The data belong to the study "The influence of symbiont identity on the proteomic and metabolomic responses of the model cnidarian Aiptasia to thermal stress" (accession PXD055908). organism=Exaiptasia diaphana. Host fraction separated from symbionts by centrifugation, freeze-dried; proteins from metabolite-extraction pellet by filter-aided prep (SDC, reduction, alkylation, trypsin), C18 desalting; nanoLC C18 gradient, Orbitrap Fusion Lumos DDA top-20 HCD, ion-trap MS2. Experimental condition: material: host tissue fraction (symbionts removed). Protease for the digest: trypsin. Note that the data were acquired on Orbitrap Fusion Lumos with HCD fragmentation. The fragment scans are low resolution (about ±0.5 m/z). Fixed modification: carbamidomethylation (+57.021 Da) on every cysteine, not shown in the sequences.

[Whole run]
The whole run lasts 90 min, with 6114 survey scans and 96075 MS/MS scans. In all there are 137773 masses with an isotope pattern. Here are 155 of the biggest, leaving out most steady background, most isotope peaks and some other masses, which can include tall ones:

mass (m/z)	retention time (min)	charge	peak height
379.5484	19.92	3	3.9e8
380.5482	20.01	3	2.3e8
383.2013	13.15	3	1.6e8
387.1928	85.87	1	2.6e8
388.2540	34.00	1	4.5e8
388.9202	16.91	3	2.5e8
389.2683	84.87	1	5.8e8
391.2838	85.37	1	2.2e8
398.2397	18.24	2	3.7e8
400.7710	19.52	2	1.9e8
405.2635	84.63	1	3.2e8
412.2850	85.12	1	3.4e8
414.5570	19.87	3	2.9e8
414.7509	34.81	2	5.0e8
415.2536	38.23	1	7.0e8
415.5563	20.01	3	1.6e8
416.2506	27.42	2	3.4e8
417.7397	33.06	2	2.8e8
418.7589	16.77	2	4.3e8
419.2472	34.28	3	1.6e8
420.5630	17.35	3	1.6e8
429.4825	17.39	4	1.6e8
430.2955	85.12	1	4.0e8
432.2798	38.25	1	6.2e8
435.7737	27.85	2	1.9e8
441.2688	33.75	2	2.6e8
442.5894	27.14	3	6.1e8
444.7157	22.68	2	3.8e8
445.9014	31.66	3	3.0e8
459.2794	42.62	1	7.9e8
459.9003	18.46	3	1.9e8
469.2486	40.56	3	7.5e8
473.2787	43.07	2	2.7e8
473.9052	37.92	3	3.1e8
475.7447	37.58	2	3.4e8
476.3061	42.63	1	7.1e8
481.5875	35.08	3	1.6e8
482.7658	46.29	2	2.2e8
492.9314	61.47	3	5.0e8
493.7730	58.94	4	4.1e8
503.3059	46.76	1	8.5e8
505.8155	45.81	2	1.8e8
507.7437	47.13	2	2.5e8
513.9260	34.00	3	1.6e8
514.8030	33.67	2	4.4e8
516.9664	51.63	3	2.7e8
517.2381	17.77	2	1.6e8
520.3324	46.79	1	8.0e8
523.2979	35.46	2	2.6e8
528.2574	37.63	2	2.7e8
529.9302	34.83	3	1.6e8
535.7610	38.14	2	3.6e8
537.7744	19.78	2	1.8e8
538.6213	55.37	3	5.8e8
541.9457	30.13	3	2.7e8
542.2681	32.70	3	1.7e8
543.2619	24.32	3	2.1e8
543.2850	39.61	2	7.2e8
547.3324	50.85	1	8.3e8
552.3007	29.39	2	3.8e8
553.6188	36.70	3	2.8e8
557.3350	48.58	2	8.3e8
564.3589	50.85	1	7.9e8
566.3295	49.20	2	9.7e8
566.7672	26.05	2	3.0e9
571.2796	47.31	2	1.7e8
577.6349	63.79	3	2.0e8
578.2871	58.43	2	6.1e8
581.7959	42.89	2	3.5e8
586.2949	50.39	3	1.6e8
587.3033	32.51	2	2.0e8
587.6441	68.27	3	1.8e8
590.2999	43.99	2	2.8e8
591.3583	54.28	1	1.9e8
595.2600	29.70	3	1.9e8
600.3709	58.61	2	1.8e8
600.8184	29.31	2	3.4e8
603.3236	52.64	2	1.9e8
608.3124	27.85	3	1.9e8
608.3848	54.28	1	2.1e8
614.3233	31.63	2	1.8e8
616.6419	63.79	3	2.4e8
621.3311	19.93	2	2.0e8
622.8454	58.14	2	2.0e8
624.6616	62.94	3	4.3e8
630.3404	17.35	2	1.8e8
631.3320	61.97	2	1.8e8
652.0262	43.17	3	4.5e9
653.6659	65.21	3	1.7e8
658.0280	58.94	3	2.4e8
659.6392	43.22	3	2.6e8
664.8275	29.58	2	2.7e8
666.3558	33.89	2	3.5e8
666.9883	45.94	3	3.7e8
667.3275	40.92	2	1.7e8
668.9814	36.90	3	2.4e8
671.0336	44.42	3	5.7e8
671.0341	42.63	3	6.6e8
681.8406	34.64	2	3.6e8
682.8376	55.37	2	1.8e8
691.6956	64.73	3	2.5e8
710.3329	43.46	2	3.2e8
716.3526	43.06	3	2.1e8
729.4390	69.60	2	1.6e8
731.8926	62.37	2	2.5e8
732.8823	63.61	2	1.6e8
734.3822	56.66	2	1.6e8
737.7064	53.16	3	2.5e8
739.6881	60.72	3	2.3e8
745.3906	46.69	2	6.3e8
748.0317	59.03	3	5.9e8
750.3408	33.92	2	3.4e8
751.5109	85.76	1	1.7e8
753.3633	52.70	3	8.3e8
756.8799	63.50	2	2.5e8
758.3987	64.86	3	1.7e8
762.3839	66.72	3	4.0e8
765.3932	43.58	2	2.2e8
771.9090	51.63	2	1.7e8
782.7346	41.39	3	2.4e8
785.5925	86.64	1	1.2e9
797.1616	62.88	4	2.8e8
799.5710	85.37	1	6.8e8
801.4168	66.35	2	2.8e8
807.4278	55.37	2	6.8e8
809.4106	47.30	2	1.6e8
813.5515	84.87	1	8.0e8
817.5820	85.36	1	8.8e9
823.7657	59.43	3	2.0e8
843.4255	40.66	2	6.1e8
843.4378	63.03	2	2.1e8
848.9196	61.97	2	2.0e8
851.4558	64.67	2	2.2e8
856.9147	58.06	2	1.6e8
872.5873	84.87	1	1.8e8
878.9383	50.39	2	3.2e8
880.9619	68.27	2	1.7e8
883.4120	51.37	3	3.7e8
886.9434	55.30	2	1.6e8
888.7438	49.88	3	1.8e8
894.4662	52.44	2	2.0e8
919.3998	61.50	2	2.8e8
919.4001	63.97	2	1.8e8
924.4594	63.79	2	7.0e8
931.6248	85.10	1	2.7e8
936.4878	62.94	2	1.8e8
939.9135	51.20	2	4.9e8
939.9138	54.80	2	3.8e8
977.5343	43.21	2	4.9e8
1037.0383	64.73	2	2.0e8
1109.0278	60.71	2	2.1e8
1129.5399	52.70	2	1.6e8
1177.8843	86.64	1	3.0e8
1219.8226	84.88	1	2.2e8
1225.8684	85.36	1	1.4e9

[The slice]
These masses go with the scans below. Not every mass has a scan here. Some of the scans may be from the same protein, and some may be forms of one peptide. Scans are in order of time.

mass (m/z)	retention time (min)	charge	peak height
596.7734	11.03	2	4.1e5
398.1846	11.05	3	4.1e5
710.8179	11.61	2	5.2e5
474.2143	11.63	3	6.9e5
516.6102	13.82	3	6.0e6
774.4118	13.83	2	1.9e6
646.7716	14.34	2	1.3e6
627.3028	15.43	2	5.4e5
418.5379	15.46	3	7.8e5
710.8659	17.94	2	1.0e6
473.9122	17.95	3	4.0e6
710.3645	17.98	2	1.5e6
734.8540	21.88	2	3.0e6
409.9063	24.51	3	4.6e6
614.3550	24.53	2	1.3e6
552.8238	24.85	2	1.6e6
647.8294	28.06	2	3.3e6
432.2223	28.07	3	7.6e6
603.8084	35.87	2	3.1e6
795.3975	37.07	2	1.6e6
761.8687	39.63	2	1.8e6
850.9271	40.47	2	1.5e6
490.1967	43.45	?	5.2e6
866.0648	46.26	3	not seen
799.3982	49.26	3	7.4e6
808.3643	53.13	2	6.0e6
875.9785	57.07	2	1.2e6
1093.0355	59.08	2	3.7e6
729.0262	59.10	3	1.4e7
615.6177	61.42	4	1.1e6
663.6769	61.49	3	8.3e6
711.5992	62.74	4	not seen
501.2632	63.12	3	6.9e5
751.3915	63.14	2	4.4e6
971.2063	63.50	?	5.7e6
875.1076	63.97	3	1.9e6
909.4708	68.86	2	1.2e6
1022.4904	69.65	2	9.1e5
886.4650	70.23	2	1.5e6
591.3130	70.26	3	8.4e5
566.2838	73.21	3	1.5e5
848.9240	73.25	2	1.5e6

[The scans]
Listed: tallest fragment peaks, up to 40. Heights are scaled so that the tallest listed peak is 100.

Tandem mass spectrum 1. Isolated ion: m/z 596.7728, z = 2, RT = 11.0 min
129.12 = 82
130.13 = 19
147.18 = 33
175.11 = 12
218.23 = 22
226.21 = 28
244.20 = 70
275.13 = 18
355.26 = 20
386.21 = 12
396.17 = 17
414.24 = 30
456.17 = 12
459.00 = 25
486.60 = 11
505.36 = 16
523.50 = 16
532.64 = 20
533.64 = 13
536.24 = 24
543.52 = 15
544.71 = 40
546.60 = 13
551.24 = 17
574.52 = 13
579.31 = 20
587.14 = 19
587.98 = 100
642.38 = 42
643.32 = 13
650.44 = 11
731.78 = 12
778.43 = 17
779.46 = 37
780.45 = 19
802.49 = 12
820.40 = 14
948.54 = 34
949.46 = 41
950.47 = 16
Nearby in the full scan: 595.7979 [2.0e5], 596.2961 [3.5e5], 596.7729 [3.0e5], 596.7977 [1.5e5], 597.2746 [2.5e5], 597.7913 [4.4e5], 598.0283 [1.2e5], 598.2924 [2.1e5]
Possible peptides:
1) EFHHGPDEPK, 0.99
From: Endoplasmic reticulum resident protein 44 (A0A913YFV5)
Peak assignments: 129.12 y1-H2O, 147.18 y1, 226.21 y2-H2O, 244.20 y2, 355.26 y3-H2O, 386.21 a3, 396.17 b3-H2O, 414.24 b3, 459.00 y8++, 551.24 b4, 587.98 p-H2O++, 642.38 y6, 643.32 y6 isotope, 779.46 y7, 780.45 y7 isotope, 802.49 b7-H2O, 820.40 b7, 949.46 b8, 950.47 b8 isotope

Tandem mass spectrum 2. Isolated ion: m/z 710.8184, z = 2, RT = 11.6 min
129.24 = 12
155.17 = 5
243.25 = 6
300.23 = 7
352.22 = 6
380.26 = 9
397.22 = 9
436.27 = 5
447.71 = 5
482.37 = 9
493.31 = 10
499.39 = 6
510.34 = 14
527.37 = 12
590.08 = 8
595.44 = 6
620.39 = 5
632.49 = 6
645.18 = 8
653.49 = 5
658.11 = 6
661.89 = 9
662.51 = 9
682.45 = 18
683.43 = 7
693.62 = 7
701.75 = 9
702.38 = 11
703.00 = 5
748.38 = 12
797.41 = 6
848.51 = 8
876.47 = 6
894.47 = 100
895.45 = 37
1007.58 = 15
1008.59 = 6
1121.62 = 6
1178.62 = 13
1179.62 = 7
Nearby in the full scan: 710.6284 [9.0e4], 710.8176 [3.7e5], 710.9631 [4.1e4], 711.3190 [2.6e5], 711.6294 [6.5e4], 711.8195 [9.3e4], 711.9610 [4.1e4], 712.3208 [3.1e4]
Possible peptides:
1) GGQGNLPDSCCKK, 0.99
From: Tetraspanin (A0A913Y1N7)
Peak assignments: 129.24 y1-H2O, 243.25 b3, 300.23 b4, 397.22 b5-NH3, 447.71 y7++, 499.39 a6, 510.34 b6-NH3, 527.37 b6, 590.08 y10++, 595.44 y4, 682.45 y5, 683.43 y5 isotope, 701.75 p-H2O++, 797.41 y6, 876.47 y7-H2O, 894.47 y7, 895.45 y7 isotope, 1007.58 y8, 1008.59 y8 isotope, 1121.62 y9, 1178.62 y10, 1179.62 y10 isotope

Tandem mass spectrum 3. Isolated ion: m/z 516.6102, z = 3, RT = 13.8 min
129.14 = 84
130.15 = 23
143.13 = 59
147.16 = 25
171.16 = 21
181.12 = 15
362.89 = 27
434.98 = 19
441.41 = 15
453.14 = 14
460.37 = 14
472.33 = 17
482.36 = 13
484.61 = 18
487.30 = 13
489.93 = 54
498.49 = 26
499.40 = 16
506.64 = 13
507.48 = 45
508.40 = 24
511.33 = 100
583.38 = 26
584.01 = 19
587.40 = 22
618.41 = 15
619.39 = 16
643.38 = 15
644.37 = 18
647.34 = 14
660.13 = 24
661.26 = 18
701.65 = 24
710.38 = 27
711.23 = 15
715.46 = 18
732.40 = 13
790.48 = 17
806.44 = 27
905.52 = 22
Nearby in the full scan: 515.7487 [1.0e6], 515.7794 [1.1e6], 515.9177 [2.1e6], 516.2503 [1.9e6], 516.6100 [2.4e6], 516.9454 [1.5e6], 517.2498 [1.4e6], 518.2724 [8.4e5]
Possible peptides:
1) KTGENIVYRPENK, 0.99
From: Endoplasmic reticulum resident protein 44 (A0A913YFV5)
Peak assignments: 129.14 y1-H2O, 147.16 y1, 362.89 b7-H2O++, 453.14 y7++ or b8++, 487.30 y4, 643.38 y5 or b6, 644.37 b11++, 660.13 y11++, 701.65 b12++ or y12-H2O++, 710.38 y12++, 806.44 y6, 905.52 y7 or b8

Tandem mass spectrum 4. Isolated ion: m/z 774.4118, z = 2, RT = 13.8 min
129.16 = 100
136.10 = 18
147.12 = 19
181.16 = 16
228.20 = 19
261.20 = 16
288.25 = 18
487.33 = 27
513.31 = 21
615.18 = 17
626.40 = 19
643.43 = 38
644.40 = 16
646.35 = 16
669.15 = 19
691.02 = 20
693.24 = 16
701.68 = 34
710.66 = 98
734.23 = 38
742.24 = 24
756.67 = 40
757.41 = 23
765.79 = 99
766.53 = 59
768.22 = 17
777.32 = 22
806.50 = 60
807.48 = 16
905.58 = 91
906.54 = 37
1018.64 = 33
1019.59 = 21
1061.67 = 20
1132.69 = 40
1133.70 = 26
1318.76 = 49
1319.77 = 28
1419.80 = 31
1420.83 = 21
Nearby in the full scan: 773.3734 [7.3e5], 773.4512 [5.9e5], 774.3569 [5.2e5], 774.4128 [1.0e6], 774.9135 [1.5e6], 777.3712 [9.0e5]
Same neutral mass as scan 3, in a different charge state and at about the same time. The peaks in common include that scan's y1, y4, y6 and y12++.
Possible peptides:
1) KTGENIVYRPENK, 0.99
From: Endoplasmic reticulum resident protein 44 (A0A913YFV5)
Peak assignments: 129.16 y1-H2O, 136.10 imm(Y), 147.12 y1, 261.20 y2, 487.33 y4, 513.31 b5-NH3, 626.40 b6-NH3 or y5-NH3, 643.43 y5 or b6, 701.68 b12++ or y12-H2O++, 710.66 y12++, 765.79 p-H2O++, 806.50 y6, 807.48 y6 isotope, 905.58 y7, 906.54 y7 isotope, 1018.64 y8, 1019.59 y8 isotope, 1061.67 b9, 1132.69 y9, 1133.70 y9 isotope, 1318.76 y11, 1319.77 y11 isotope, 1419.80 y12, 1420.83 y12 isotope

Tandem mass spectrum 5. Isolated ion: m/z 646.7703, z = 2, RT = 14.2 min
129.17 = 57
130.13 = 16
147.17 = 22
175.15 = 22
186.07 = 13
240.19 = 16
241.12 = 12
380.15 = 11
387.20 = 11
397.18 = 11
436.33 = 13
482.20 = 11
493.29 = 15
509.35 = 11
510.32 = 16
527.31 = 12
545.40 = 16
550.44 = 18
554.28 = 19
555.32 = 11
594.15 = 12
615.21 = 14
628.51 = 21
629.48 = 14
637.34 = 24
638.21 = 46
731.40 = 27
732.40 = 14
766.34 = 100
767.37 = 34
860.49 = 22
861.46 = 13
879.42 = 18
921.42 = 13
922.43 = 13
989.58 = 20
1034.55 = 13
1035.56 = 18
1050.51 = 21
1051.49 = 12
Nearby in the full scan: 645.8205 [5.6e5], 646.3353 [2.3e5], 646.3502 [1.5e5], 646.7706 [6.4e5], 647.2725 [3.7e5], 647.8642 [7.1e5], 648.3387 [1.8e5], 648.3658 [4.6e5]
Against scan 2, this peptide measures about 128.10 Da lighter. Recurring here: that scan's b6. Shifted by that mass: that scan's y5 to 554.28 (y4 here), y7 to 766.34 (y6 here), y8 to 879.42 (y7 here), y10 to 1050.51 (y9 here).
Possible peptides:
1) GGQGNLPDSCCK, 0.90
From: Tetraspanin (A0A913Y1N7)
Peak assignments: 129.17 y1-H2O, 147.17 y1, 397.18 b5-NH3, 509.35 b6-H2O, 510.32 b6-NH3, 527.31 b6, 554.28 y4, 638.21 p-H2O++, 766.34 y6, 767.37 y6 isotope, 879.42 y7, 1050.51 y9, 1051.49 y9 isotope

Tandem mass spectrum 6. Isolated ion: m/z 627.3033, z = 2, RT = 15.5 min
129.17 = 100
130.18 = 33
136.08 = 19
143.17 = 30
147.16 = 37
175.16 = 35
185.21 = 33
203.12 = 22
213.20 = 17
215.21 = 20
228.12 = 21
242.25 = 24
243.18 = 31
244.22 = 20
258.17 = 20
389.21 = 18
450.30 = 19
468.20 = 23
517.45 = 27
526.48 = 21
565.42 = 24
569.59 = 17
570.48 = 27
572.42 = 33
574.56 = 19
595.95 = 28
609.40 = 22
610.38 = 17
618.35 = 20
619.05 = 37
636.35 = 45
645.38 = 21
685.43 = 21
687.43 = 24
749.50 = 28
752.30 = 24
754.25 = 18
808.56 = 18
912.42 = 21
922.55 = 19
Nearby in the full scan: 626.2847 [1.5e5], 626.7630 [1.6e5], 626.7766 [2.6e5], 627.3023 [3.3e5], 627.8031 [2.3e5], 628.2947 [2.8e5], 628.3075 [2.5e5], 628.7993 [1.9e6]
Possible peptides:
1) DSENYKQLEK, 0.99
From: Endoplasmic reticulum resident protein 44 (A0A913YFV5)
Peak assignments: 129.17 y1-H2O, 136.08 imm(Y), 147.16 y1, 175.16 a2, 185.21 b2-H2O, 203.12 b2, 258.17 y2-H2O, 389.21 y3, 517.45 y4, 526.48 y8++, 609.40 b5, 618.35 p-H2O++, 645.38 y5, 808.56 y6, 922.55 y7

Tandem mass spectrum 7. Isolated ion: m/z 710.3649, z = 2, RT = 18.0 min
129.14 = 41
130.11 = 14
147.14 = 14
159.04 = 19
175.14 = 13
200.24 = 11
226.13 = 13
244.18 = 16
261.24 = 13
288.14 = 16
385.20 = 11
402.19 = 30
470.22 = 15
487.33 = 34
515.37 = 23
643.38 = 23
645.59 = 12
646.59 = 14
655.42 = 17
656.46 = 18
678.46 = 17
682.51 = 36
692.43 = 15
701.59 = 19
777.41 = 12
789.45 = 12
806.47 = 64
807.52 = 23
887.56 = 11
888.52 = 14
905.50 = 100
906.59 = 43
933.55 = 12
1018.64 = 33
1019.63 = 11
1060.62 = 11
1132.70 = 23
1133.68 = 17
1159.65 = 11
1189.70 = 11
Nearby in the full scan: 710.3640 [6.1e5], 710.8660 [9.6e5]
Compared with scan 3, this peptide measures about 128.09 Da lighter. Shared peaks include that scan's y1, y4 and y6.
Possible peptides:
1) TGENIVYRPENK, 0.99
From: Endoplasmic reticulum resident protein 44 (A0A913YFV5)
Peak assignments: 129.14 y1-H2O, 147.14 y1, 159.04 b2, 244.18 y2-NH3, 261.24 y2, 288.14 b3, 385.20 b4-NH3, 402.19 b4, 470.22 y4-NH3, 487.33 y4, 515.37 b5, 643.38 y5, 701.59 p-H2O++, 777.41 b7, 789.45 y6-NH3, 806.47 y6, 807.52 y6 isotope, 887.56 y7-H2O, 888.52 y7-NH3, 905.50 y7, 906.59 y7 isotope, 933.55 b8, 1018.64 y8, 1019.63 y8 isotope, 1132.70 y9, 1133.68 y9 isotope, 1159.65 b10

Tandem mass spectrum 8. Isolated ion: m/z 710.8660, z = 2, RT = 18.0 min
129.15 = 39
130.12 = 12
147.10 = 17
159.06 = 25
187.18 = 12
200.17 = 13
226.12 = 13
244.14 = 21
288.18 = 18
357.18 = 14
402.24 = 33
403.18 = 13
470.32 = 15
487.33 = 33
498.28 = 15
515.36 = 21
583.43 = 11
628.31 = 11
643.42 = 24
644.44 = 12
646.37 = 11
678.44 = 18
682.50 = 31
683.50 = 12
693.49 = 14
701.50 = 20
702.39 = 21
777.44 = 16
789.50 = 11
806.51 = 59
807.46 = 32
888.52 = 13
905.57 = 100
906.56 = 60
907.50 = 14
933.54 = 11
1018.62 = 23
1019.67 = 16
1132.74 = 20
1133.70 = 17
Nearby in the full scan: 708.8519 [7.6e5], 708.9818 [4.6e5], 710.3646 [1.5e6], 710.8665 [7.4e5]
Possible peptides:
1) TGENIVYRPENK as its M+1 isotope, 0.99
From: Endoplasmic reticulum resident protein 44 (A0A913YFV5)
Peak assignments: 129.15 y1-H2O, 147.10 y1, 159.06 b2, 244.14 y2-NH3, 288.18 b3, 402.24 b4, 470.32 y4-NH3, 487.33 y4, 498.28 b5-NH3, 515.36 b5, 643.42 y5, 644.44 y5 isotope, 701.50 p-H2O++, 777.44 b7, 789.50 y6-NH3, 806.51 y6, 807.46 y6 isotope, 888.52 y7-NH3, 905.57 y7, 906.56 y7 isotope, 933.54 b8, 1018.62 y8, 1019.67 y8 isotope, 1132.74 y9, 1133.70 y9 isotope

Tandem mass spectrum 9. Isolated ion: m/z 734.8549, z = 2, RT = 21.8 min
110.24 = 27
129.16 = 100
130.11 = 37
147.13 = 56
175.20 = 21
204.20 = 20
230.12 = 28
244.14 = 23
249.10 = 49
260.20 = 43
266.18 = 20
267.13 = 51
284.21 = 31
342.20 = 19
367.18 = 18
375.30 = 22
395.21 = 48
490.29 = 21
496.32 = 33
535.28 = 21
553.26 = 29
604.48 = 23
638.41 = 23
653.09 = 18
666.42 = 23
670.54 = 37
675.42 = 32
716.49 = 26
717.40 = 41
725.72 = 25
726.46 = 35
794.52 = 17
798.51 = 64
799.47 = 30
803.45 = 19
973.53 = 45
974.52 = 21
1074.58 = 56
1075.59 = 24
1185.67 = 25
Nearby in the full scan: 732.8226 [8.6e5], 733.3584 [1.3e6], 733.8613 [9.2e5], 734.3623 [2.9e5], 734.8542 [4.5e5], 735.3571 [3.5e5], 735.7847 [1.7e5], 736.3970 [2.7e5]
Possible peptides:
1) (ac)-SHQTGIQANDDLK, 0.99
From: Twinfilin (A0A913XZK1)
Peak assignments: 110.24 imm(H), 129.16 y1-H2O, 147.13 y1, 249.10 b2-H2O, 260.20 y2, 267.13 b2, 367.18 a3, 375.30 y3, 395.21 b3, 490.29 y4, 496.32 b4, 535.28 b5-H2O, 553.26 b5, 604.48 y5, 666.42 b6, 670.54 y12++, 675.42 y6, 725.72 p-H2O++, 794.52 b7, 803.45 y7, 973.53 y9, 974.52 y9 isotope, 1074.58 y10, 1075.59 y10 isotope, 1185.67 y11-NH3

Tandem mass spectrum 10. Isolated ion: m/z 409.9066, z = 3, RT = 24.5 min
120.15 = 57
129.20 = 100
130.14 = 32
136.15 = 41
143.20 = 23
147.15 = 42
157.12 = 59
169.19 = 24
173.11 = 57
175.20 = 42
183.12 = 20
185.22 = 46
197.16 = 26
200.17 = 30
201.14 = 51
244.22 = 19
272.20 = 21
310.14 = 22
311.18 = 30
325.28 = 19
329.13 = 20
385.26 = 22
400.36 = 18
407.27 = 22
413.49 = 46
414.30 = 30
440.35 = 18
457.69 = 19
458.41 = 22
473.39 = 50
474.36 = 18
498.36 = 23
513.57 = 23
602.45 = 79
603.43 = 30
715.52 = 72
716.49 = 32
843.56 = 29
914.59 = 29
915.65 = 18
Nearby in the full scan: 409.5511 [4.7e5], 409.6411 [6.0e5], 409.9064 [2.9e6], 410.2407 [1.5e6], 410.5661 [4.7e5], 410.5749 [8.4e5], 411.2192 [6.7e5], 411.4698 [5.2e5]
Possible peptides:
1) IAEAQIEGLKR, 0.95
From: Prefoldin subunit 1 (A0A913WUX3)
Peak assignments: 157.12 a2 or y1-H2O, 175.20 y1, 185.22 b2, 385.26 b4, 457.69 y8++, 473.39 y4, 474.36 y4 isotope, 602.45 y5, 603.43 y5 isotope, 715.52 y6, 716.49 y6 isotope, 843.56 y7, 914.59 y8, 915.65 y8 isotope

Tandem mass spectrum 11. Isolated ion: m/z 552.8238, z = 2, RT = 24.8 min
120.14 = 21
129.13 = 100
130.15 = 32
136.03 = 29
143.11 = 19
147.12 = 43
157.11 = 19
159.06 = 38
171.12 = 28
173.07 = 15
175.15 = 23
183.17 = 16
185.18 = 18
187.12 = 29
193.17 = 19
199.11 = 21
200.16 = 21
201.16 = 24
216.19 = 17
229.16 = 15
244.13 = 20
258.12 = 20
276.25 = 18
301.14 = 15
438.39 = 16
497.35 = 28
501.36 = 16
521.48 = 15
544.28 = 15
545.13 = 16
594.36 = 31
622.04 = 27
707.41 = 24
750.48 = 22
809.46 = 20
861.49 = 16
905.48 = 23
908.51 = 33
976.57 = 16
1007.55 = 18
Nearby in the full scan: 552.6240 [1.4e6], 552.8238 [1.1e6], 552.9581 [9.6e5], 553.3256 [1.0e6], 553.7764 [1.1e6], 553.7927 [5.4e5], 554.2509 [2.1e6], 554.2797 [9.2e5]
Possible peptides:
1) KAFQELQLK, 0.95
From: Prefoldin subunit 1 (A0A913WUX3)
Peak assignments: 120.14 imm(F), 129.13 y1-H2O, 147.12 y1, 183.17 b2-NH3, 501.36 y4, 905.48 y7, 976.57 y8

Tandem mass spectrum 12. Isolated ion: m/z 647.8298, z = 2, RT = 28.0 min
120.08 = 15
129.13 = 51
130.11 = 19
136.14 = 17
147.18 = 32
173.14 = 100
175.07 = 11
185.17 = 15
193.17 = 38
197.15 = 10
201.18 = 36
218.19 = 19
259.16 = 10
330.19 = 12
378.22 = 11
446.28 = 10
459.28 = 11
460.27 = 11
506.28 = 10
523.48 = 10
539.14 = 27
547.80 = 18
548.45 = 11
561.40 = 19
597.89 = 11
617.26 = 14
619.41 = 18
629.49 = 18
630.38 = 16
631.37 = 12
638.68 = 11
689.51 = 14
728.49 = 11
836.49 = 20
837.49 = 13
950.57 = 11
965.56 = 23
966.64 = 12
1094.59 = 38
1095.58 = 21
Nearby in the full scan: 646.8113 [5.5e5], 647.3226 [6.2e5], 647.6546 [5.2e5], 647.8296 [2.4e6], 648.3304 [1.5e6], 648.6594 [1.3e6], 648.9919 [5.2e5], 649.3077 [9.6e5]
Possible peptides:
1) SIEEFKDEVAK, 0.99
From: Endoplasmic reticulum resident protein 44 (A0A913YFV5)
Peak assignments: 120.08 imm(F), 129.13 y1-H2O, 147.18 y1, 173.14 a2, 201.18 b2, 218.19 y2, 330.19 b3, 446.28 y4, 459.28 b4, 547.80 y9++, 561.40 y5, 638.68 p-H2O++, 689.51 y6, 836.49 y7, 837.49 y7 isotope, 965.56 y8, 966.64 y8 isotope, 1094.59 y9, 1095.58 y9 isotope

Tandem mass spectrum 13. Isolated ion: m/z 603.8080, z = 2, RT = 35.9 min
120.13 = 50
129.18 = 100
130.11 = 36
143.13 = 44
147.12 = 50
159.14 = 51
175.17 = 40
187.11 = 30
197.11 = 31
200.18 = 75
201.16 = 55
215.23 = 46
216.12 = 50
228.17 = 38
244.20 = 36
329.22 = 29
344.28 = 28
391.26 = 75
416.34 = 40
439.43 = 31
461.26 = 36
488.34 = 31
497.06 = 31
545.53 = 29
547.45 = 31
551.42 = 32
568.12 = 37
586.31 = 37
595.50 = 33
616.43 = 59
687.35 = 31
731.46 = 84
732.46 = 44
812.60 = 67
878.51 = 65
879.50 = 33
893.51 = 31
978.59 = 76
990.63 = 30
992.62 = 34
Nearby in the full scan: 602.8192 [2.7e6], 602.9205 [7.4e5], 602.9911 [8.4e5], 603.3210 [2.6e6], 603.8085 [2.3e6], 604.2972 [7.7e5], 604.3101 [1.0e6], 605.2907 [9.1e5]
Possible peptides:
1) (ac)-ATNFDAELRK, 0.99
From: Prefoldin subunit 1 (A0A913WUX3)
Peak assignments: 120.13 imm(F), 129.18 y1-H2O, 147.12 y1, 187.11 a2, 197.11 b2-H2O, 215.23 b2, 329.22 b3, 416.34 y3, 497.06 y8++, 545.53 y4, 547.45 y9++, 616.43 y5, 731.46 y6, 732.46 y6 isotope, 878.51 y7, 879.50 y7 isotope, 992.62 y8

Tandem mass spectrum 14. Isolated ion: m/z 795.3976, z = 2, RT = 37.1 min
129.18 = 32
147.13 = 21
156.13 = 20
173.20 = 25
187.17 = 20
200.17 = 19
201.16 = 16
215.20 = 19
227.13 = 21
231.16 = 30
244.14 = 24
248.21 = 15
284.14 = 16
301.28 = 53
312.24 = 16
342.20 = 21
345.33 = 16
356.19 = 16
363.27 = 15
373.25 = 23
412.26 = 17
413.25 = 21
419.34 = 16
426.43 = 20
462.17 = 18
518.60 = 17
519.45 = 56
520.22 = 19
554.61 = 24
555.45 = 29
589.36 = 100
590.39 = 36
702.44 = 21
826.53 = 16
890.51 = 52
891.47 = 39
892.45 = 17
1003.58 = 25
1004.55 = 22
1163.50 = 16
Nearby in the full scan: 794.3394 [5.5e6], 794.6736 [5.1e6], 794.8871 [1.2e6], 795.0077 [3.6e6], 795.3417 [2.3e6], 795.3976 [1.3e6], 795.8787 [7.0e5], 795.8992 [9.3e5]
Possible peptides:
1) LTDQEISTLPEDTK, 0.99
From: Prefoldin subunit 1 (A0A913WUX3)
Peak assignments: 129.18 y1-H2O, 147.13 y1, 187.17 a2, 215.20 b2, 231.16 y2-NH3, 248.21 y2, 312.24 b3-H2O, 363.27 y3, 589.36 y5, 590.39 y5 isotope, 702.44 y6, 890.51 y8, 1003.58 y9

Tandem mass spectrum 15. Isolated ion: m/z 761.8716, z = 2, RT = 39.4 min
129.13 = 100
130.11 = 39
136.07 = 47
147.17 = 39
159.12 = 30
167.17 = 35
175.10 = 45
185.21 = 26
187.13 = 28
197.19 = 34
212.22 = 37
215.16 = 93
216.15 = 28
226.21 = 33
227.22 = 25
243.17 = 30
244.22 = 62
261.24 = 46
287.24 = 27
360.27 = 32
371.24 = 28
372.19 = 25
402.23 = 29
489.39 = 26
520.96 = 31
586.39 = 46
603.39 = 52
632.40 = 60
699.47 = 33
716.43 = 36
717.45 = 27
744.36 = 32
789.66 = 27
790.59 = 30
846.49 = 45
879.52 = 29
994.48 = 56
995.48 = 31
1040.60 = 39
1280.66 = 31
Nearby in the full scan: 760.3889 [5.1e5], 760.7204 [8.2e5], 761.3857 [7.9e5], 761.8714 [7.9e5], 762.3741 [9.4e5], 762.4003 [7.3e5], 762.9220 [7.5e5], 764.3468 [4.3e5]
Possible peptides:
1) EITGQDYINEVNK, 0.99
From: Phosducin domain-containing protein (A0A913X168)
Peak assignments: 129.13 y1-H2O, 136.07 imm(Y), 147.17 y1, 215.16 a2, 243.17 b2, 244.22 y2-NH3, 261.24 y2, 360.27 y3, 489.39 y4, 603.39 y5, 716.43 y6, 879.52 y7, 994.48 y8, 995.48 y8 isotope, 1280.66 y11

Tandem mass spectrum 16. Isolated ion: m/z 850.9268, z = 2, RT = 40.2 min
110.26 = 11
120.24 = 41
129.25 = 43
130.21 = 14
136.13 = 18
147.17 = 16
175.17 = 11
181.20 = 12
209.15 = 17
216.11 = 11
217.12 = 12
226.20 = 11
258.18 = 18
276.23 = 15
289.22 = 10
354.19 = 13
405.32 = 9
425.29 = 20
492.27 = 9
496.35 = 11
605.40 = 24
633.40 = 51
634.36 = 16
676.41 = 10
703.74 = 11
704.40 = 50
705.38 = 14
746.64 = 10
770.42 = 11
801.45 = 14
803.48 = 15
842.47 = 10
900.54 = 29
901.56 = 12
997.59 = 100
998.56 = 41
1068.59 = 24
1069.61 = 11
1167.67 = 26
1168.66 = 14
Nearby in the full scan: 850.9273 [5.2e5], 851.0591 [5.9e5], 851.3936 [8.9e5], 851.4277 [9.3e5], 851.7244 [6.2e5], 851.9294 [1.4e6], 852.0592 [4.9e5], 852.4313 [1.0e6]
Possible peptides:
1) (pyro)-QLEAAHAPPPLTSEEK, 0.99
From: Twinfilin (A0A913XZK1)
Peak assignments: 110.26 imm(H), 129.25 y1-H2O, 147.17 y1, 258.18 y2-H2O, 276.23 y2, 354.19 b3, 405.32 y3, 425.29 b4, 492.27 y4, 496.35 b5, 605.40 a6, 633.40 b6, 634.36 b6 isotope, 676.41 a7, 704.40 b7, 705.38 b7 isotope, 801.45 b8, 803.48 y7, 900.54 y8, 901.56 y8 isotope, 997.59 y9, 998.56 y9 isotope, 1068.59 y10, 1069.61 y10 isotope

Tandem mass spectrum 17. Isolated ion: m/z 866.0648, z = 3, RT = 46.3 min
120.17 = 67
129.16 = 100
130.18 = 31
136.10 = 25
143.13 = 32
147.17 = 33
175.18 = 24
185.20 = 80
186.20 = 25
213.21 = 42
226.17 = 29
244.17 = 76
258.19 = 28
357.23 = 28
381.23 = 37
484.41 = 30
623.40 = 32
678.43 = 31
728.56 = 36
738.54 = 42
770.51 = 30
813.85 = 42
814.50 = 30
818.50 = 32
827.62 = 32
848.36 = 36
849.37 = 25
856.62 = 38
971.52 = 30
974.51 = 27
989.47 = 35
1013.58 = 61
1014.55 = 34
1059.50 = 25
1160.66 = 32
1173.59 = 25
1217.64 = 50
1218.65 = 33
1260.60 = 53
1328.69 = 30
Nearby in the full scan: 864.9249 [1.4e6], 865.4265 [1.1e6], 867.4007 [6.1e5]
Possible peptides:
1) KIEISDSSEM(ox)NEGFFQDELHPK, 0.99
From: Twinfilin (A0A913XZK1)
Peak assignments: 120.17 imm(F), 129.16 y1-H2O, 147.17 y1, 226.17 y2-H2O, 244.17 y2, 381.23 y3, 484.41 b4, 623.40 y5, 738.54 y6, 971.52 b9-H2O, 989.47 b9, 1013.58 y8, 1014.55 y8 isotope, 1160.66 y9, 1217.64 y10, 1218.65 y10 isotope

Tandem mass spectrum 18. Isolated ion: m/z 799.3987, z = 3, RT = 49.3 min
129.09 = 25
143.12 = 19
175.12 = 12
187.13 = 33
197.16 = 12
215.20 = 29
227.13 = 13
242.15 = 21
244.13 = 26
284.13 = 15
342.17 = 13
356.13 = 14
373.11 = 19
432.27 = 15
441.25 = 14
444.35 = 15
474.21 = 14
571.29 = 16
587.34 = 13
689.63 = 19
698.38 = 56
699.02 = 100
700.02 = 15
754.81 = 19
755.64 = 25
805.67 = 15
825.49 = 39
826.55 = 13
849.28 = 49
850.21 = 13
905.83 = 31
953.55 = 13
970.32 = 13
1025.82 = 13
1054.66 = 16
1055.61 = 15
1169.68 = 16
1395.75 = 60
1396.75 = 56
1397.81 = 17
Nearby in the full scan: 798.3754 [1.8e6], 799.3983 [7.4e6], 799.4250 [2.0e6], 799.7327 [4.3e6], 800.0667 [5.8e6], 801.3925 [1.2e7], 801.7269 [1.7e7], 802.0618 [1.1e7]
Against scan 14, this peptide measures about 806.39 Da heavier. The peaks in common include scan 14's b2. Moved by the same mass: scan 14's y1 to 953.55 (y8 here), y2 to 1054.66 (y9 here), y3 to 1169.68 (y10 here), y5 to 1395.75 (y12 here).
Possible peptides:
1) LTDQEISTLPEDTKTYESIGR, 0.99
From: Prefoldin subunit 1 (A0A913WUX3)
Peak assignments: 175.12 y1, 187.13 a2, 197.16 b2-H2O, 215.20 b2, 432.27 y4, 441.25 b4-NH3, 587.34 b5, 698.38 y12++, 754.81 y13++, 805.67 y14++, 825.49 y7, 826.55 y7 isotope, 849.28 y15++, 905.83 y16++, 953.55 y8, 970.32 y17++, 1054.66 y9, 1169.68 y10, 1395.75 y12, 1396.75 y12 isotope

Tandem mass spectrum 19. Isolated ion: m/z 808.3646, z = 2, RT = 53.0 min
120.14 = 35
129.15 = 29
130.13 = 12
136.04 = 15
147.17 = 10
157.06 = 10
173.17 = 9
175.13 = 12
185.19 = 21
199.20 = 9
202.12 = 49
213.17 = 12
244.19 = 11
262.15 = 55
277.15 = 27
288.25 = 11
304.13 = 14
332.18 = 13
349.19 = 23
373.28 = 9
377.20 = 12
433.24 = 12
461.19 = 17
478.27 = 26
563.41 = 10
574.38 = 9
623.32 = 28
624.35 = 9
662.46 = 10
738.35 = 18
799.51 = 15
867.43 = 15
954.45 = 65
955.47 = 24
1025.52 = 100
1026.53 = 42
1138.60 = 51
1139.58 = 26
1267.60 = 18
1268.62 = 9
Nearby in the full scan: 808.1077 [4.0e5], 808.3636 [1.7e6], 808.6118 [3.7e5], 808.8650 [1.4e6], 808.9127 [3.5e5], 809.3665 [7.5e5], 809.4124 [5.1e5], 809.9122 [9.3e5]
Possible peptides:
1) SNFEIASEDFVDSR, 0.99
From: Metalloendopeptidase (A0A913XBP9)
Peak assignments: 120.14 imm(F), 157.06 y1-H2O, 175.13 y1, 185.19 b2-NH3, 202.12 b2, 244.19 y2-H2O, 262.15 y2, 332.18 b3-NH3, 349.19 b3, 377.20 y3, 461.19 b4-NH3, 478.27 b4, 563.41 a5, 574.38 b5-NH3, 623.32 y5, 624.35 y5 isotope, 662.46 b6, 738.35 y6, 799.51 p-H2O++, 867.43 y7, 954.45 y8, 955.47 y8 isotope, 1025.52 y9, 1026.53 y9 isotope, 1138.60 y10, 1139.58 y10 isotope, 1267.60 y11, 1268.62 y11 isotope

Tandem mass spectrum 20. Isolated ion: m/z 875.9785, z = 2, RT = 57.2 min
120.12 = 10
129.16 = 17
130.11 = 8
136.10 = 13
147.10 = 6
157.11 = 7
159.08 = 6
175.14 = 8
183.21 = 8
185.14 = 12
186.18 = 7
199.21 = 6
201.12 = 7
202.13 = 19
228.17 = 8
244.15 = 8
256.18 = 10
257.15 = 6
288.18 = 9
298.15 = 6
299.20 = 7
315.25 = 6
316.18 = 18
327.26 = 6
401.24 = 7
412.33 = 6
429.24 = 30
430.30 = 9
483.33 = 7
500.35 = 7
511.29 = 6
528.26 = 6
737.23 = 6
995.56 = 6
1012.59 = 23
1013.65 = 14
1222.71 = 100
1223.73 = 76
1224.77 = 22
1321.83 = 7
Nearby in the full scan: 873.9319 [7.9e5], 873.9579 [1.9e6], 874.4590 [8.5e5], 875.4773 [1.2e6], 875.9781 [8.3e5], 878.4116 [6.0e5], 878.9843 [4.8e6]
Possible peptides:
1) NSNLVPIPSVEQISPR as its M+1 isotope, 0.90
From: Metallo-beta-lactamase domain-containing protein (A0A913XLC2)
Peak assignments: 157.11 y1-H2O, 175.14 y1, 185.14 b2-NH3, 202.13 b2, 288.18 a3, 298.15 b3-H2O, 299.20 b3-NH3, 316.18 b3, 401.24 a4, 412.33 b4-NH3, 429.24 b4, 430.30 b4 isotope, 500.35 a5, 511.29 b5-NH3, 528.26 b5, 995.56 y9-NH3, 1012.59 y9, 1013.65 y9 isotope, 1222.71 y11, 1223.73 y11 isotope, 1321.83 y12

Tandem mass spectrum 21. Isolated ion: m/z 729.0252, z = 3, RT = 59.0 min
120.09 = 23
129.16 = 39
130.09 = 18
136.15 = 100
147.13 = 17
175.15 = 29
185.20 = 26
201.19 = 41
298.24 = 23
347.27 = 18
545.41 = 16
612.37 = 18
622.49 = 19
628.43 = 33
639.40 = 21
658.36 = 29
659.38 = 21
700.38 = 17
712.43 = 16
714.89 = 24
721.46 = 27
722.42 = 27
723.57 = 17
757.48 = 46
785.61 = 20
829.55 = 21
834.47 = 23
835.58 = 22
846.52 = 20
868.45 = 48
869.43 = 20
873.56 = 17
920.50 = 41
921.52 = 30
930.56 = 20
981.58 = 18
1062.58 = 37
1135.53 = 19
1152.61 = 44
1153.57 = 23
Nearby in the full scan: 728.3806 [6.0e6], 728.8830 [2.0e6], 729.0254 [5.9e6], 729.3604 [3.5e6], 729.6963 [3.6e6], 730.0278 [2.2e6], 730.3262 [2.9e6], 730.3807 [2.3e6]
Possible peptides:
1) GKEDDIVYLGNLNDYESLK, 0.99
From: Endoplasmic reticulum resident protein 44 (A0A913YFV5)
Peak assignments: 129.16 y1-H2O, 136.15 imm(Y), 147.13 y1, 298.24 b3-NH3, 347.27 y3, 545.41 b5, 639.40 y5, 658.36 b6, 714.89 y12++, 757.48 b7, 846.52 b15-H2O++, 868.45 y7, 869.43 y7 isotope, 920.50 b8, 921.52 b8 isotope, 981.58 y8, 1135.53 y10-NH3, 1152.61 y10, 1153.57 y10 isotope

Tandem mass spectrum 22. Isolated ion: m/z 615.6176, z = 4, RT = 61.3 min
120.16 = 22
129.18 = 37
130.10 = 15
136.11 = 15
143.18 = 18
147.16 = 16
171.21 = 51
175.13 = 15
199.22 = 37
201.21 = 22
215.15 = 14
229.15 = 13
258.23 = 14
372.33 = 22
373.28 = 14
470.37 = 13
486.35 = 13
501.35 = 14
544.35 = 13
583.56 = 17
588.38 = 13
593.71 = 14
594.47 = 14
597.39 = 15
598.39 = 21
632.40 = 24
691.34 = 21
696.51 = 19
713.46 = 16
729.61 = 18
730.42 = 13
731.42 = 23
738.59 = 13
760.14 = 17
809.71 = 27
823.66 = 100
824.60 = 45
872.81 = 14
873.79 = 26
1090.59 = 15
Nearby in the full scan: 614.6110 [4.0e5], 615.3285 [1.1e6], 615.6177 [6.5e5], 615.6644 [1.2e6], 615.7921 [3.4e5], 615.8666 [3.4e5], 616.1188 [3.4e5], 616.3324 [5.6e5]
Possible peptides:
1) IIKIDIIDEQLKPVQVLEPQK, 0.90
From: Twinfilin (A0A913XZK1)
Peak assignments: 129.18 y1-H2O, 147.16 y1, 199.22 a2, 258.23 y2-NH3, 372.33 y3, 501.35 y4, 583.56 y10++ or b5, 597.39 y5-NH3, 696.51 b6, 713.46 y6, 809.71 b7

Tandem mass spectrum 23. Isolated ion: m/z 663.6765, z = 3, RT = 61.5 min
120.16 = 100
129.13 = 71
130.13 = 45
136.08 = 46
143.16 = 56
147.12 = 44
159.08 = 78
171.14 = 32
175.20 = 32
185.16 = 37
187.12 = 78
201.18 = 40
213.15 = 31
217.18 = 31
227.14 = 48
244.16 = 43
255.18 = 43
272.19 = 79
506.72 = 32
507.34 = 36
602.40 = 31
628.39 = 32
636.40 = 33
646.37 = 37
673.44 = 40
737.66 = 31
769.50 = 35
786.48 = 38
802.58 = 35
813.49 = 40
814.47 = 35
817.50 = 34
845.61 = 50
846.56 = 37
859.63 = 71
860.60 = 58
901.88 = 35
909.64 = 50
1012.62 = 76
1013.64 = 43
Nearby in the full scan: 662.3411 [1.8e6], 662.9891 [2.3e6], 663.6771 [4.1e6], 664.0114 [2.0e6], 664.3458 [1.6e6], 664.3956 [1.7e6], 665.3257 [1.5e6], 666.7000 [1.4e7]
Possible peptides:
1) WLENSDKADLDVETLLK, 0.90
From: legumain (A0A913Y711)
Peak assignments: 129.13 y1-H2O, 147.12 y1, 159.08 imm(W), 272.19 a2, 817.50 y7, 845.61 y15++, 901.88 y16++

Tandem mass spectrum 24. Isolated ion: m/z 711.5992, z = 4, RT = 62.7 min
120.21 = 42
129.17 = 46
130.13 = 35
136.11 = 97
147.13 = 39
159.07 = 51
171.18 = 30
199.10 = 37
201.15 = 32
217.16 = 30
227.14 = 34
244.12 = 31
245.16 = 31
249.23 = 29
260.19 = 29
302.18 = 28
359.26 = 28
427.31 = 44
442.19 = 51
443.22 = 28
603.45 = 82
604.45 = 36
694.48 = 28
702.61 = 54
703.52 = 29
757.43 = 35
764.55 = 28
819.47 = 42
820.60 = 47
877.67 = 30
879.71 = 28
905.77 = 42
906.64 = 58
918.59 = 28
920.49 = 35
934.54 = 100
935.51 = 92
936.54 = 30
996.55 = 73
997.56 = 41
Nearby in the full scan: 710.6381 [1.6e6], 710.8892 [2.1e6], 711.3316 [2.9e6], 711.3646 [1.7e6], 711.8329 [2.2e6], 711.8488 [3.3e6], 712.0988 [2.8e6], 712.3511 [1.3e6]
Compared with scan 21, the neutral mass is about 658.31 Da heavier. The peaks in common include scan 21's b7, b8 and y1.
Possible peptides:
1) GKEDDIVYLGNLNDYESLKTWAGDK, 0.90
From: Endoplasmic reticulum resident protein 44 (A0A913YFV5)
Peak assignments: 129.17 y1-H2O, 136.11 imm(Y), 147.13 y1, 159.07 imm(W), 302.18 y3-NH3, 757.43 b7, 820.60 y14++, 877.67 y15++, 905.77 y16++, 918.59 y8, 920.49 b8

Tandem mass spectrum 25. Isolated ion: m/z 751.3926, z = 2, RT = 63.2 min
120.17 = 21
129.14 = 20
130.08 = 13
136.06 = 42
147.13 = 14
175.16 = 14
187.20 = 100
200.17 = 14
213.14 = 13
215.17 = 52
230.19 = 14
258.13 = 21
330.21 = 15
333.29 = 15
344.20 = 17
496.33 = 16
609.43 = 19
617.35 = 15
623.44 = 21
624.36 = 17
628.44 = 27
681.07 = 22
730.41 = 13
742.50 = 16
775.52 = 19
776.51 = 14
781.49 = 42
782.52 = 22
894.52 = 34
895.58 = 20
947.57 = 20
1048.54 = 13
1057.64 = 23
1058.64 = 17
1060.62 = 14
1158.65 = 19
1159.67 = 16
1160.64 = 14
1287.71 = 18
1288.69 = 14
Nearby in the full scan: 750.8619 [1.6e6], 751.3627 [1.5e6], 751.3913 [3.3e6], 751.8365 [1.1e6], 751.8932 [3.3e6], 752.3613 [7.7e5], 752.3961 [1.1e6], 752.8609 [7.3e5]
Possible peptides:
1) TLETYLGDLYSVK, 0.99
From: legumain (A0A913Y711)
Peak assignments: 129.14 y1-H2O, 136.06 imm(Y), 147.13 y1, 187.20 a2, 215.17 b2, 333.29 y3, 344.20 b3, 496.33 y4, 609.43 y5, 742.50 p-H2O++, 781.49 y7, 782.52 y7 isotope, 894.52 y8, 895.58 y8 isotope, 1057.64 y9, 1058.64 y9 isotope, 1158.65 y10, 1159.67 y10 isotope, 1287.71 y11, 1288.69 y11 isotope

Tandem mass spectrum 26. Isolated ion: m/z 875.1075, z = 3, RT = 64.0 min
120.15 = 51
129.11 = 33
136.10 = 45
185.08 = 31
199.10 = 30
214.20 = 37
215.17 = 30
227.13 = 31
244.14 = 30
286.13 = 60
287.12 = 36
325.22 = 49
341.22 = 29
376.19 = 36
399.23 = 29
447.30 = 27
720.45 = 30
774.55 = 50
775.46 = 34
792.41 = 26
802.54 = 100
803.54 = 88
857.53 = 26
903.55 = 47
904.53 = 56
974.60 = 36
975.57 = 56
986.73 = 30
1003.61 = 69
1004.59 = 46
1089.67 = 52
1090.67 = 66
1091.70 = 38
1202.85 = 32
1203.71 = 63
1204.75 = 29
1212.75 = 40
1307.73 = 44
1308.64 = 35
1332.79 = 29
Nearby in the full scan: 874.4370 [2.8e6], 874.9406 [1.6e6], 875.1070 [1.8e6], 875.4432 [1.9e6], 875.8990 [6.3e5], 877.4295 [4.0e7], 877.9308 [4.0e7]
Possible peptides: unassigned

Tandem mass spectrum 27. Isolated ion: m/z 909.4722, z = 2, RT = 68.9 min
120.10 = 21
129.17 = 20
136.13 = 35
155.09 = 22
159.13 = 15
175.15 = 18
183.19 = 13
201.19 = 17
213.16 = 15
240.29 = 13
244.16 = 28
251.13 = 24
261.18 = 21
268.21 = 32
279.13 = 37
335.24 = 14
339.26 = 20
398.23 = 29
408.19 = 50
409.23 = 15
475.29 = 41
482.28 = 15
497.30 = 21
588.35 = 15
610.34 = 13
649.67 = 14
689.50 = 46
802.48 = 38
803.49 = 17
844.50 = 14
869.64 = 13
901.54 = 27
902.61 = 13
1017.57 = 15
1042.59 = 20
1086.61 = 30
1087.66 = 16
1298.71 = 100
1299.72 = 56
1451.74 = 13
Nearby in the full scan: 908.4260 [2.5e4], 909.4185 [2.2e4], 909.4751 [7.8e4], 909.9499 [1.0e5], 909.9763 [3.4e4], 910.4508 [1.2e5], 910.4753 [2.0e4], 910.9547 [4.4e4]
Possible peptides:
1) GPLVSFAETEIGMEIPK, 0.90
From: Twinfilin (A0A913XZK1)
Peak assignments: 120.10 imm(F), 129.17 y1-H2O, 155.09 b2, 240.29 a3, 244.16 y2, 268.21 b3, 339.26 a4 or y3-H2O, 1017.57 y9, 1451.74 y13

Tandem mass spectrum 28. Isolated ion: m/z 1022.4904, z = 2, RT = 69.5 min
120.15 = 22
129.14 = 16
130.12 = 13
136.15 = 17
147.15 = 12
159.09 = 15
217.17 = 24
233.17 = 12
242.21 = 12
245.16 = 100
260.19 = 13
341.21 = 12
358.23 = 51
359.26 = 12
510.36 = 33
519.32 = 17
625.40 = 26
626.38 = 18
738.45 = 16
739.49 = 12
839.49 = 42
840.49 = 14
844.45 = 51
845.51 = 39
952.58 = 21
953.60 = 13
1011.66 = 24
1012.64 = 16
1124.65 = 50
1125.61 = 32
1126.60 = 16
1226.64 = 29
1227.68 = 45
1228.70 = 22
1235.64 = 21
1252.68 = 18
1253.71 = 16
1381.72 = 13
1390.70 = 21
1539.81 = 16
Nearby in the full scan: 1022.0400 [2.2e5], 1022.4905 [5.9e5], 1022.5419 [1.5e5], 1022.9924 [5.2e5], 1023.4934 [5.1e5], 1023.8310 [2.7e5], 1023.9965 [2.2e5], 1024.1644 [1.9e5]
Possible peptides:
1) DELFGTEQGDITLDSYLK, 0.99
From: Twinfilin (A0A913XZK1)
Peak assignments: 120.15 imm(F), 129.14 y1-H2O, 136.15 imm(Y), 147.15 y1, 217.17 a2, 242.21 y2-H2O, 245.16 b2, 260.19 y2, 341.21 b3-NH3, 358.23 b3, 359.26 b3 isotope, 510.36 y4, 625.40 y5, 738.45 y6, 839.49 y7, 840.49 y7 isotope, 952.58 y8, 953.60 y8 isotope, 1124.65 y10, 1125.61 y10 isotope, 1235.64 y11-NH3, 1252.68 y11, 1253.71 y11 isotope, 1381.72 y12, 1539.81 y14

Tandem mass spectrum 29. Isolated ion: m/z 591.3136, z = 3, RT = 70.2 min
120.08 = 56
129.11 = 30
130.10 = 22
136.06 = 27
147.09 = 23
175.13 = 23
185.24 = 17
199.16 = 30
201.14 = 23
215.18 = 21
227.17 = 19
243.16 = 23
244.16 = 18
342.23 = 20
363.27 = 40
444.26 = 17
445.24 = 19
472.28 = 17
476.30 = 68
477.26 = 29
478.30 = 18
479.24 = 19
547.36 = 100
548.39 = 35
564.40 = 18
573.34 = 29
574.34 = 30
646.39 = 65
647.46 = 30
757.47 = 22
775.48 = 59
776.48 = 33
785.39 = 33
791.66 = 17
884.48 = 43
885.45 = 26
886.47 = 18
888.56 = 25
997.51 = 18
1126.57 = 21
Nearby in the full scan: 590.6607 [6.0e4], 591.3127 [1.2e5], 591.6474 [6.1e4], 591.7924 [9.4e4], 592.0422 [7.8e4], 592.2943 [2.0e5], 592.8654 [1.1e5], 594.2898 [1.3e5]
Possible peptides:
1) LLGCPEDVLEVALTSR, 0.99
From: Myosin motor domain-containing protein (A0A913X9A9)
Peak assignments: 175.13 y1, 199.16 a2, 227.17 b2, 363.27 y3, 444.26 b4, 445.24 y8++, 476.30 y4, 477.26 y4 isotope, 547.36 y5, 548.39 y5 isotope, 646.39 y6, 647.46 y6 isotope, 757.47 y7-H2O, 775.48 y7, 776.48 y7 isotope, 785.39 b7, 884.48 b8, 885.45 b8 isotope, 888.56 y8, 997.51 b9, 1126.57 b10

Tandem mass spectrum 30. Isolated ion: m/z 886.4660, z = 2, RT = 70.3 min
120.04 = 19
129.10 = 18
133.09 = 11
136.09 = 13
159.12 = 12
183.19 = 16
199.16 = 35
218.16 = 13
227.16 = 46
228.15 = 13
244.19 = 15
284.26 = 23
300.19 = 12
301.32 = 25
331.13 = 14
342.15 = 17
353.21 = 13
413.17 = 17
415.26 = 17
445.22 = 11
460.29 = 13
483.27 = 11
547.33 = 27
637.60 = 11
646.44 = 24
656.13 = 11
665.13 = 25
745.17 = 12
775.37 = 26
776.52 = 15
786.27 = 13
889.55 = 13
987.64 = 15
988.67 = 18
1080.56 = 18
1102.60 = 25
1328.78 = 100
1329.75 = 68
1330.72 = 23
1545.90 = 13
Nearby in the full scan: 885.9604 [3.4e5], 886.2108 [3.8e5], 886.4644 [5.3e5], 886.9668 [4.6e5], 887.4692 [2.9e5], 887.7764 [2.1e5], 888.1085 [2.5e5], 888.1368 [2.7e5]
Same neutral mass as scan 29, at another charge and at about the same time. Recurring here: that scan's b2, y5, y6 and y7.
Possible peptides:
1) LLGCPEDVLEVALTSR, 0.99
From: Myosin motor domain-containing protein (A0A913X9A9)
Peak assignments: 199.16 a2, 227.16 b2, 244.19 y2-H2O, 284.26 b3, 547.33 y5, 646.44 y6, 665.13 y12++, 745.17 y13++, 775.37 y7, 776.52 y7 isotope, 987.64 y9, 1102.60 y10, 1328.78 y12, 1329.75 y12 isotope, 1545.90 y14

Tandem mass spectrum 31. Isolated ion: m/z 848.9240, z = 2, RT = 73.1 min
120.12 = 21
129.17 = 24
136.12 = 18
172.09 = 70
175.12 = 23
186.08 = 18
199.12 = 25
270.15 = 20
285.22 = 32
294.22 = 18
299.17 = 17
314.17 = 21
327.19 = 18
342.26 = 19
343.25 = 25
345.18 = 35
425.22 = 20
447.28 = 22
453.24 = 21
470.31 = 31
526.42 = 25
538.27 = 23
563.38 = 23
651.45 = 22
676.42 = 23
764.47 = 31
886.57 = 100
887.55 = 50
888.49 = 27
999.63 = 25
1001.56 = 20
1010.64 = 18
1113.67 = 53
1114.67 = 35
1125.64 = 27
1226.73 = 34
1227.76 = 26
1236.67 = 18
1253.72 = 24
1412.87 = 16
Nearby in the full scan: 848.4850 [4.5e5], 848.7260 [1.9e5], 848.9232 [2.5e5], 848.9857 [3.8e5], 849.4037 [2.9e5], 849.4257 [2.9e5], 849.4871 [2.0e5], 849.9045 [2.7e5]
Possible peptides:
1) DTAGVQDFVLLEDFK, 0.99
From: Myosin motor domain-containing protein (A0A913X9A9)
Peak assignments: 120.12 imm(F), 129.17 y1-H2O, 199.12 b2-H2O, 270.15 b3-H2O, 294.22 y2, 327.19 b4-H2O, 345.18 b4, 538.27 y4, 563.38 y9++, 651.45 y5, 764.47 y6, 1010.64 y8, 1125.64 y9, 1236.67 y10-NH3, 1253.72 y10

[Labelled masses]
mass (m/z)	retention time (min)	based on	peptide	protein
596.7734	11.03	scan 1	EFHHGPDEPK	Endoplasmic reticulum resident protein 44 (A0A913YFV5)
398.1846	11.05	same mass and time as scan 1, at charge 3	EFHHGPDEPK	Endoplasmic reticulum resident protein 44 (A0A913YFV5)
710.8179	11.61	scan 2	GGQGNLPDSCCKK	Tetraspanin (A0A913Y1N7)
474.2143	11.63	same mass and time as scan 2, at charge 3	GGQGNLPDSCCKK	Tetraspanin (A0A913Y1N7)
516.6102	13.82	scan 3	KTGENIVYRPENK	Endoplasmic reticulum resident protein 44 (A0A913YFV5)
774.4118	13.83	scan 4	KTGENIVYRPENK	Endoplasmic reticulum resident protein 44 (A0A913YFV5)
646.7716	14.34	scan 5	GGQGNLPDSCCK	Tetraspanin (A0A913Y1N7)
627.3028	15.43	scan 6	DSENYKQLEK	Endoplasmic reticulum resident protein 44 (A0A913YFV5)
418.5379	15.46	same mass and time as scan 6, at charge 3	DSENYKQLEK	Endoplasmic reticulum resident protein 44 (A0A913YFV5)
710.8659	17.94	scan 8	TGENIVYRPENK as its M+1 isotope	Endoplasmic reticulum resident protein 44 (A0A913YFV5)
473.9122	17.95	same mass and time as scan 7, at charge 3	TGENIVYRPENK	Endoplasmic reticulum resident protein 44 (A0A913YFV5)
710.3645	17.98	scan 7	TGENIVYRPENK	Endoplasmic reticulum resident protein 44 (A0A913YFV5)
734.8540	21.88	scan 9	(ac)-SHQTGIQANDDLK	Twinfilin (A0A913XZK1)
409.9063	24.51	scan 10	IAEAQIEGLKR	Prefoldin subunit 1 (A0A913WUX3)
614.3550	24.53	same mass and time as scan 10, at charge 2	IAEAQIEGLKR	Prefoldin subunit 1 (A0A913WUX3)
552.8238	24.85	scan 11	KAFQELQLK	Prefoldin subunit 1 (A0A913WUX3)
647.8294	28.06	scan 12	SIEEFKDEVAK	Endoplasmic reticulum resident protein 44 (A0A913YFV5)
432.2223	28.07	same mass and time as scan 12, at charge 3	SIEEFKDEVAK	Endoplasmic reticulum resident protein 44 (A0A913YFV5)
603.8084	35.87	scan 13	(ac)-ATNFDAELRK	Prefoldin subunit 1 (A0A913WUX3)
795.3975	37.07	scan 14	LTDQEISTLPEDTK	Prefoldin subunit 1 (A0A913WUX3)
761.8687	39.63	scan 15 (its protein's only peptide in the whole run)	EITGQDYINEVNK	Phosducin domain-containing protein (A0A913X168) (rests on one peptide)
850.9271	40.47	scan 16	(pyro)-QLEAAHAPPPLTSEEK	Twinfilin (A0A913XZK1)
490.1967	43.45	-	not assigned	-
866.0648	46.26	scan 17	KIEISDSSEM(ox)NEGFFQDELHPK	Twinfilin (A0A913XZK1)
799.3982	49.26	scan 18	LTDQEISTLPEDTKTYESIGR	Prefoldin subunit 1 (A0A913WUX3)
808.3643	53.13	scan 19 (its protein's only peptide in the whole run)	SNFEIASEDFVDSR	Metalloendopeptidase (A0A913XBP9) (rests on one peptide)
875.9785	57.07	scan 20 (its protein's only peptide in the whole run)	NSNLVPIPSVEQISPR as its M+1 isotope	Metallo-beta-lactamase domain-containing protein (A0A913XLC2) (rests on one peptide)
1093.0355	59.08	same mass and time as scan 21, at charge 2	GKEDDIVYLGNLNDYESLK	Endoplasmic reticulum resident protein 44 (A0A913YFV5)
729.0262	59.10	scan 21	GKEDDIVYLGNLNDYESLK	Endoplasmic reticulum resident protein 44 (A0A913YFV5)
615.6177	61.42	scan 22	IIKIDIIDEQLKPVQVLEPQK	Twinfilin (A0A913XZK1)
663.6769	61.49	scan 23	WLENSDKADLDVETLLK	legumain (A0A913Y711)
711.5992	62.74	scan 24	GKEDDIVYLGNLNDYESLKTWAGDK	Endoplasmic reticulum resident protein 44 (A0A913YFV5)
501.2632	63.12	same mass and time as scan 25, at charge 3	TLETYLGDLYSVK	legumain (A0A913Y711)
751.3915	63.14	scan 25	TLETYLGDLYSVK	legumain (A0A913Y711)
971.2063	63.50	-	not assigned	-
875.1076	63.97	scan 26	not assigned	-
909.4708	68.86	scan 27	GPLVSFAETEIGMEIPK	Twinfilin (A0A913XZK1)
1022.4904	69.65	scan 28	DELFGTEQGDITLDSYLK	Twinfilin (A0A913XZK1)
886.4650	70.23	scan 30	LLGCPEDVLEVALTSR	Myosin motor domain-containing protein (A0A913X9A9)
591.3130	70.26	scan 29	LLGCPEDVLEVALTSR	Myosin motor domain-containing protein (A0A913X9A9)
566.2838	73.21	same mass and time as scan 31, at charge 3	DTAGVQDFVLLEDFK	Myosin motor domain-containing protein (A0A913X9A9)
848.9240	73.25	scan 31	DTAGVQDFVLLEDFK	Myosin motor domain-containing protein (A0A913X9A9)

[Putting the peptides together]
- Scans 1, 3, 4, 6, 7, 8, 12, 21 and 24: 7 peptides of Endoplasmic reticulum resident protein 44 (A0A913YFV5). These scans cover residues 58-67, 91-128, 163-173 and 247-256 of its 322 residues.
- Scans 2 and 5: 2 peptides of Tetraspanin (A0A913Y1N7). These scans cover residues 80-92 of its 164 residues.
- Scans 9, 16, 17, 22, 27 and 28: 6 peptides of Twinfilin (A0A913XZK1). These scans cover residues 2-14, 27-47, 118-151 and 278-316 of its 351 residues.
- Scans 10, 11, 13, 14 and 18: 5 peptides of Prefoldin subunit 1 (A0A913WUX3). These scans cover residues 2-19, 29-39 and 46-66 of its 120 residues.
- Scans 23 and 25: 2 peptides of legumain (A0A913Y711). These scans cover residues 229-258 of its 442 residues.
- Scans 29, 30 and 31: 2 peptides of Myosin motor domain-containing protein (A0A913X9A9). These scans cover residues 9-23 and 309-324 of its 897 residues.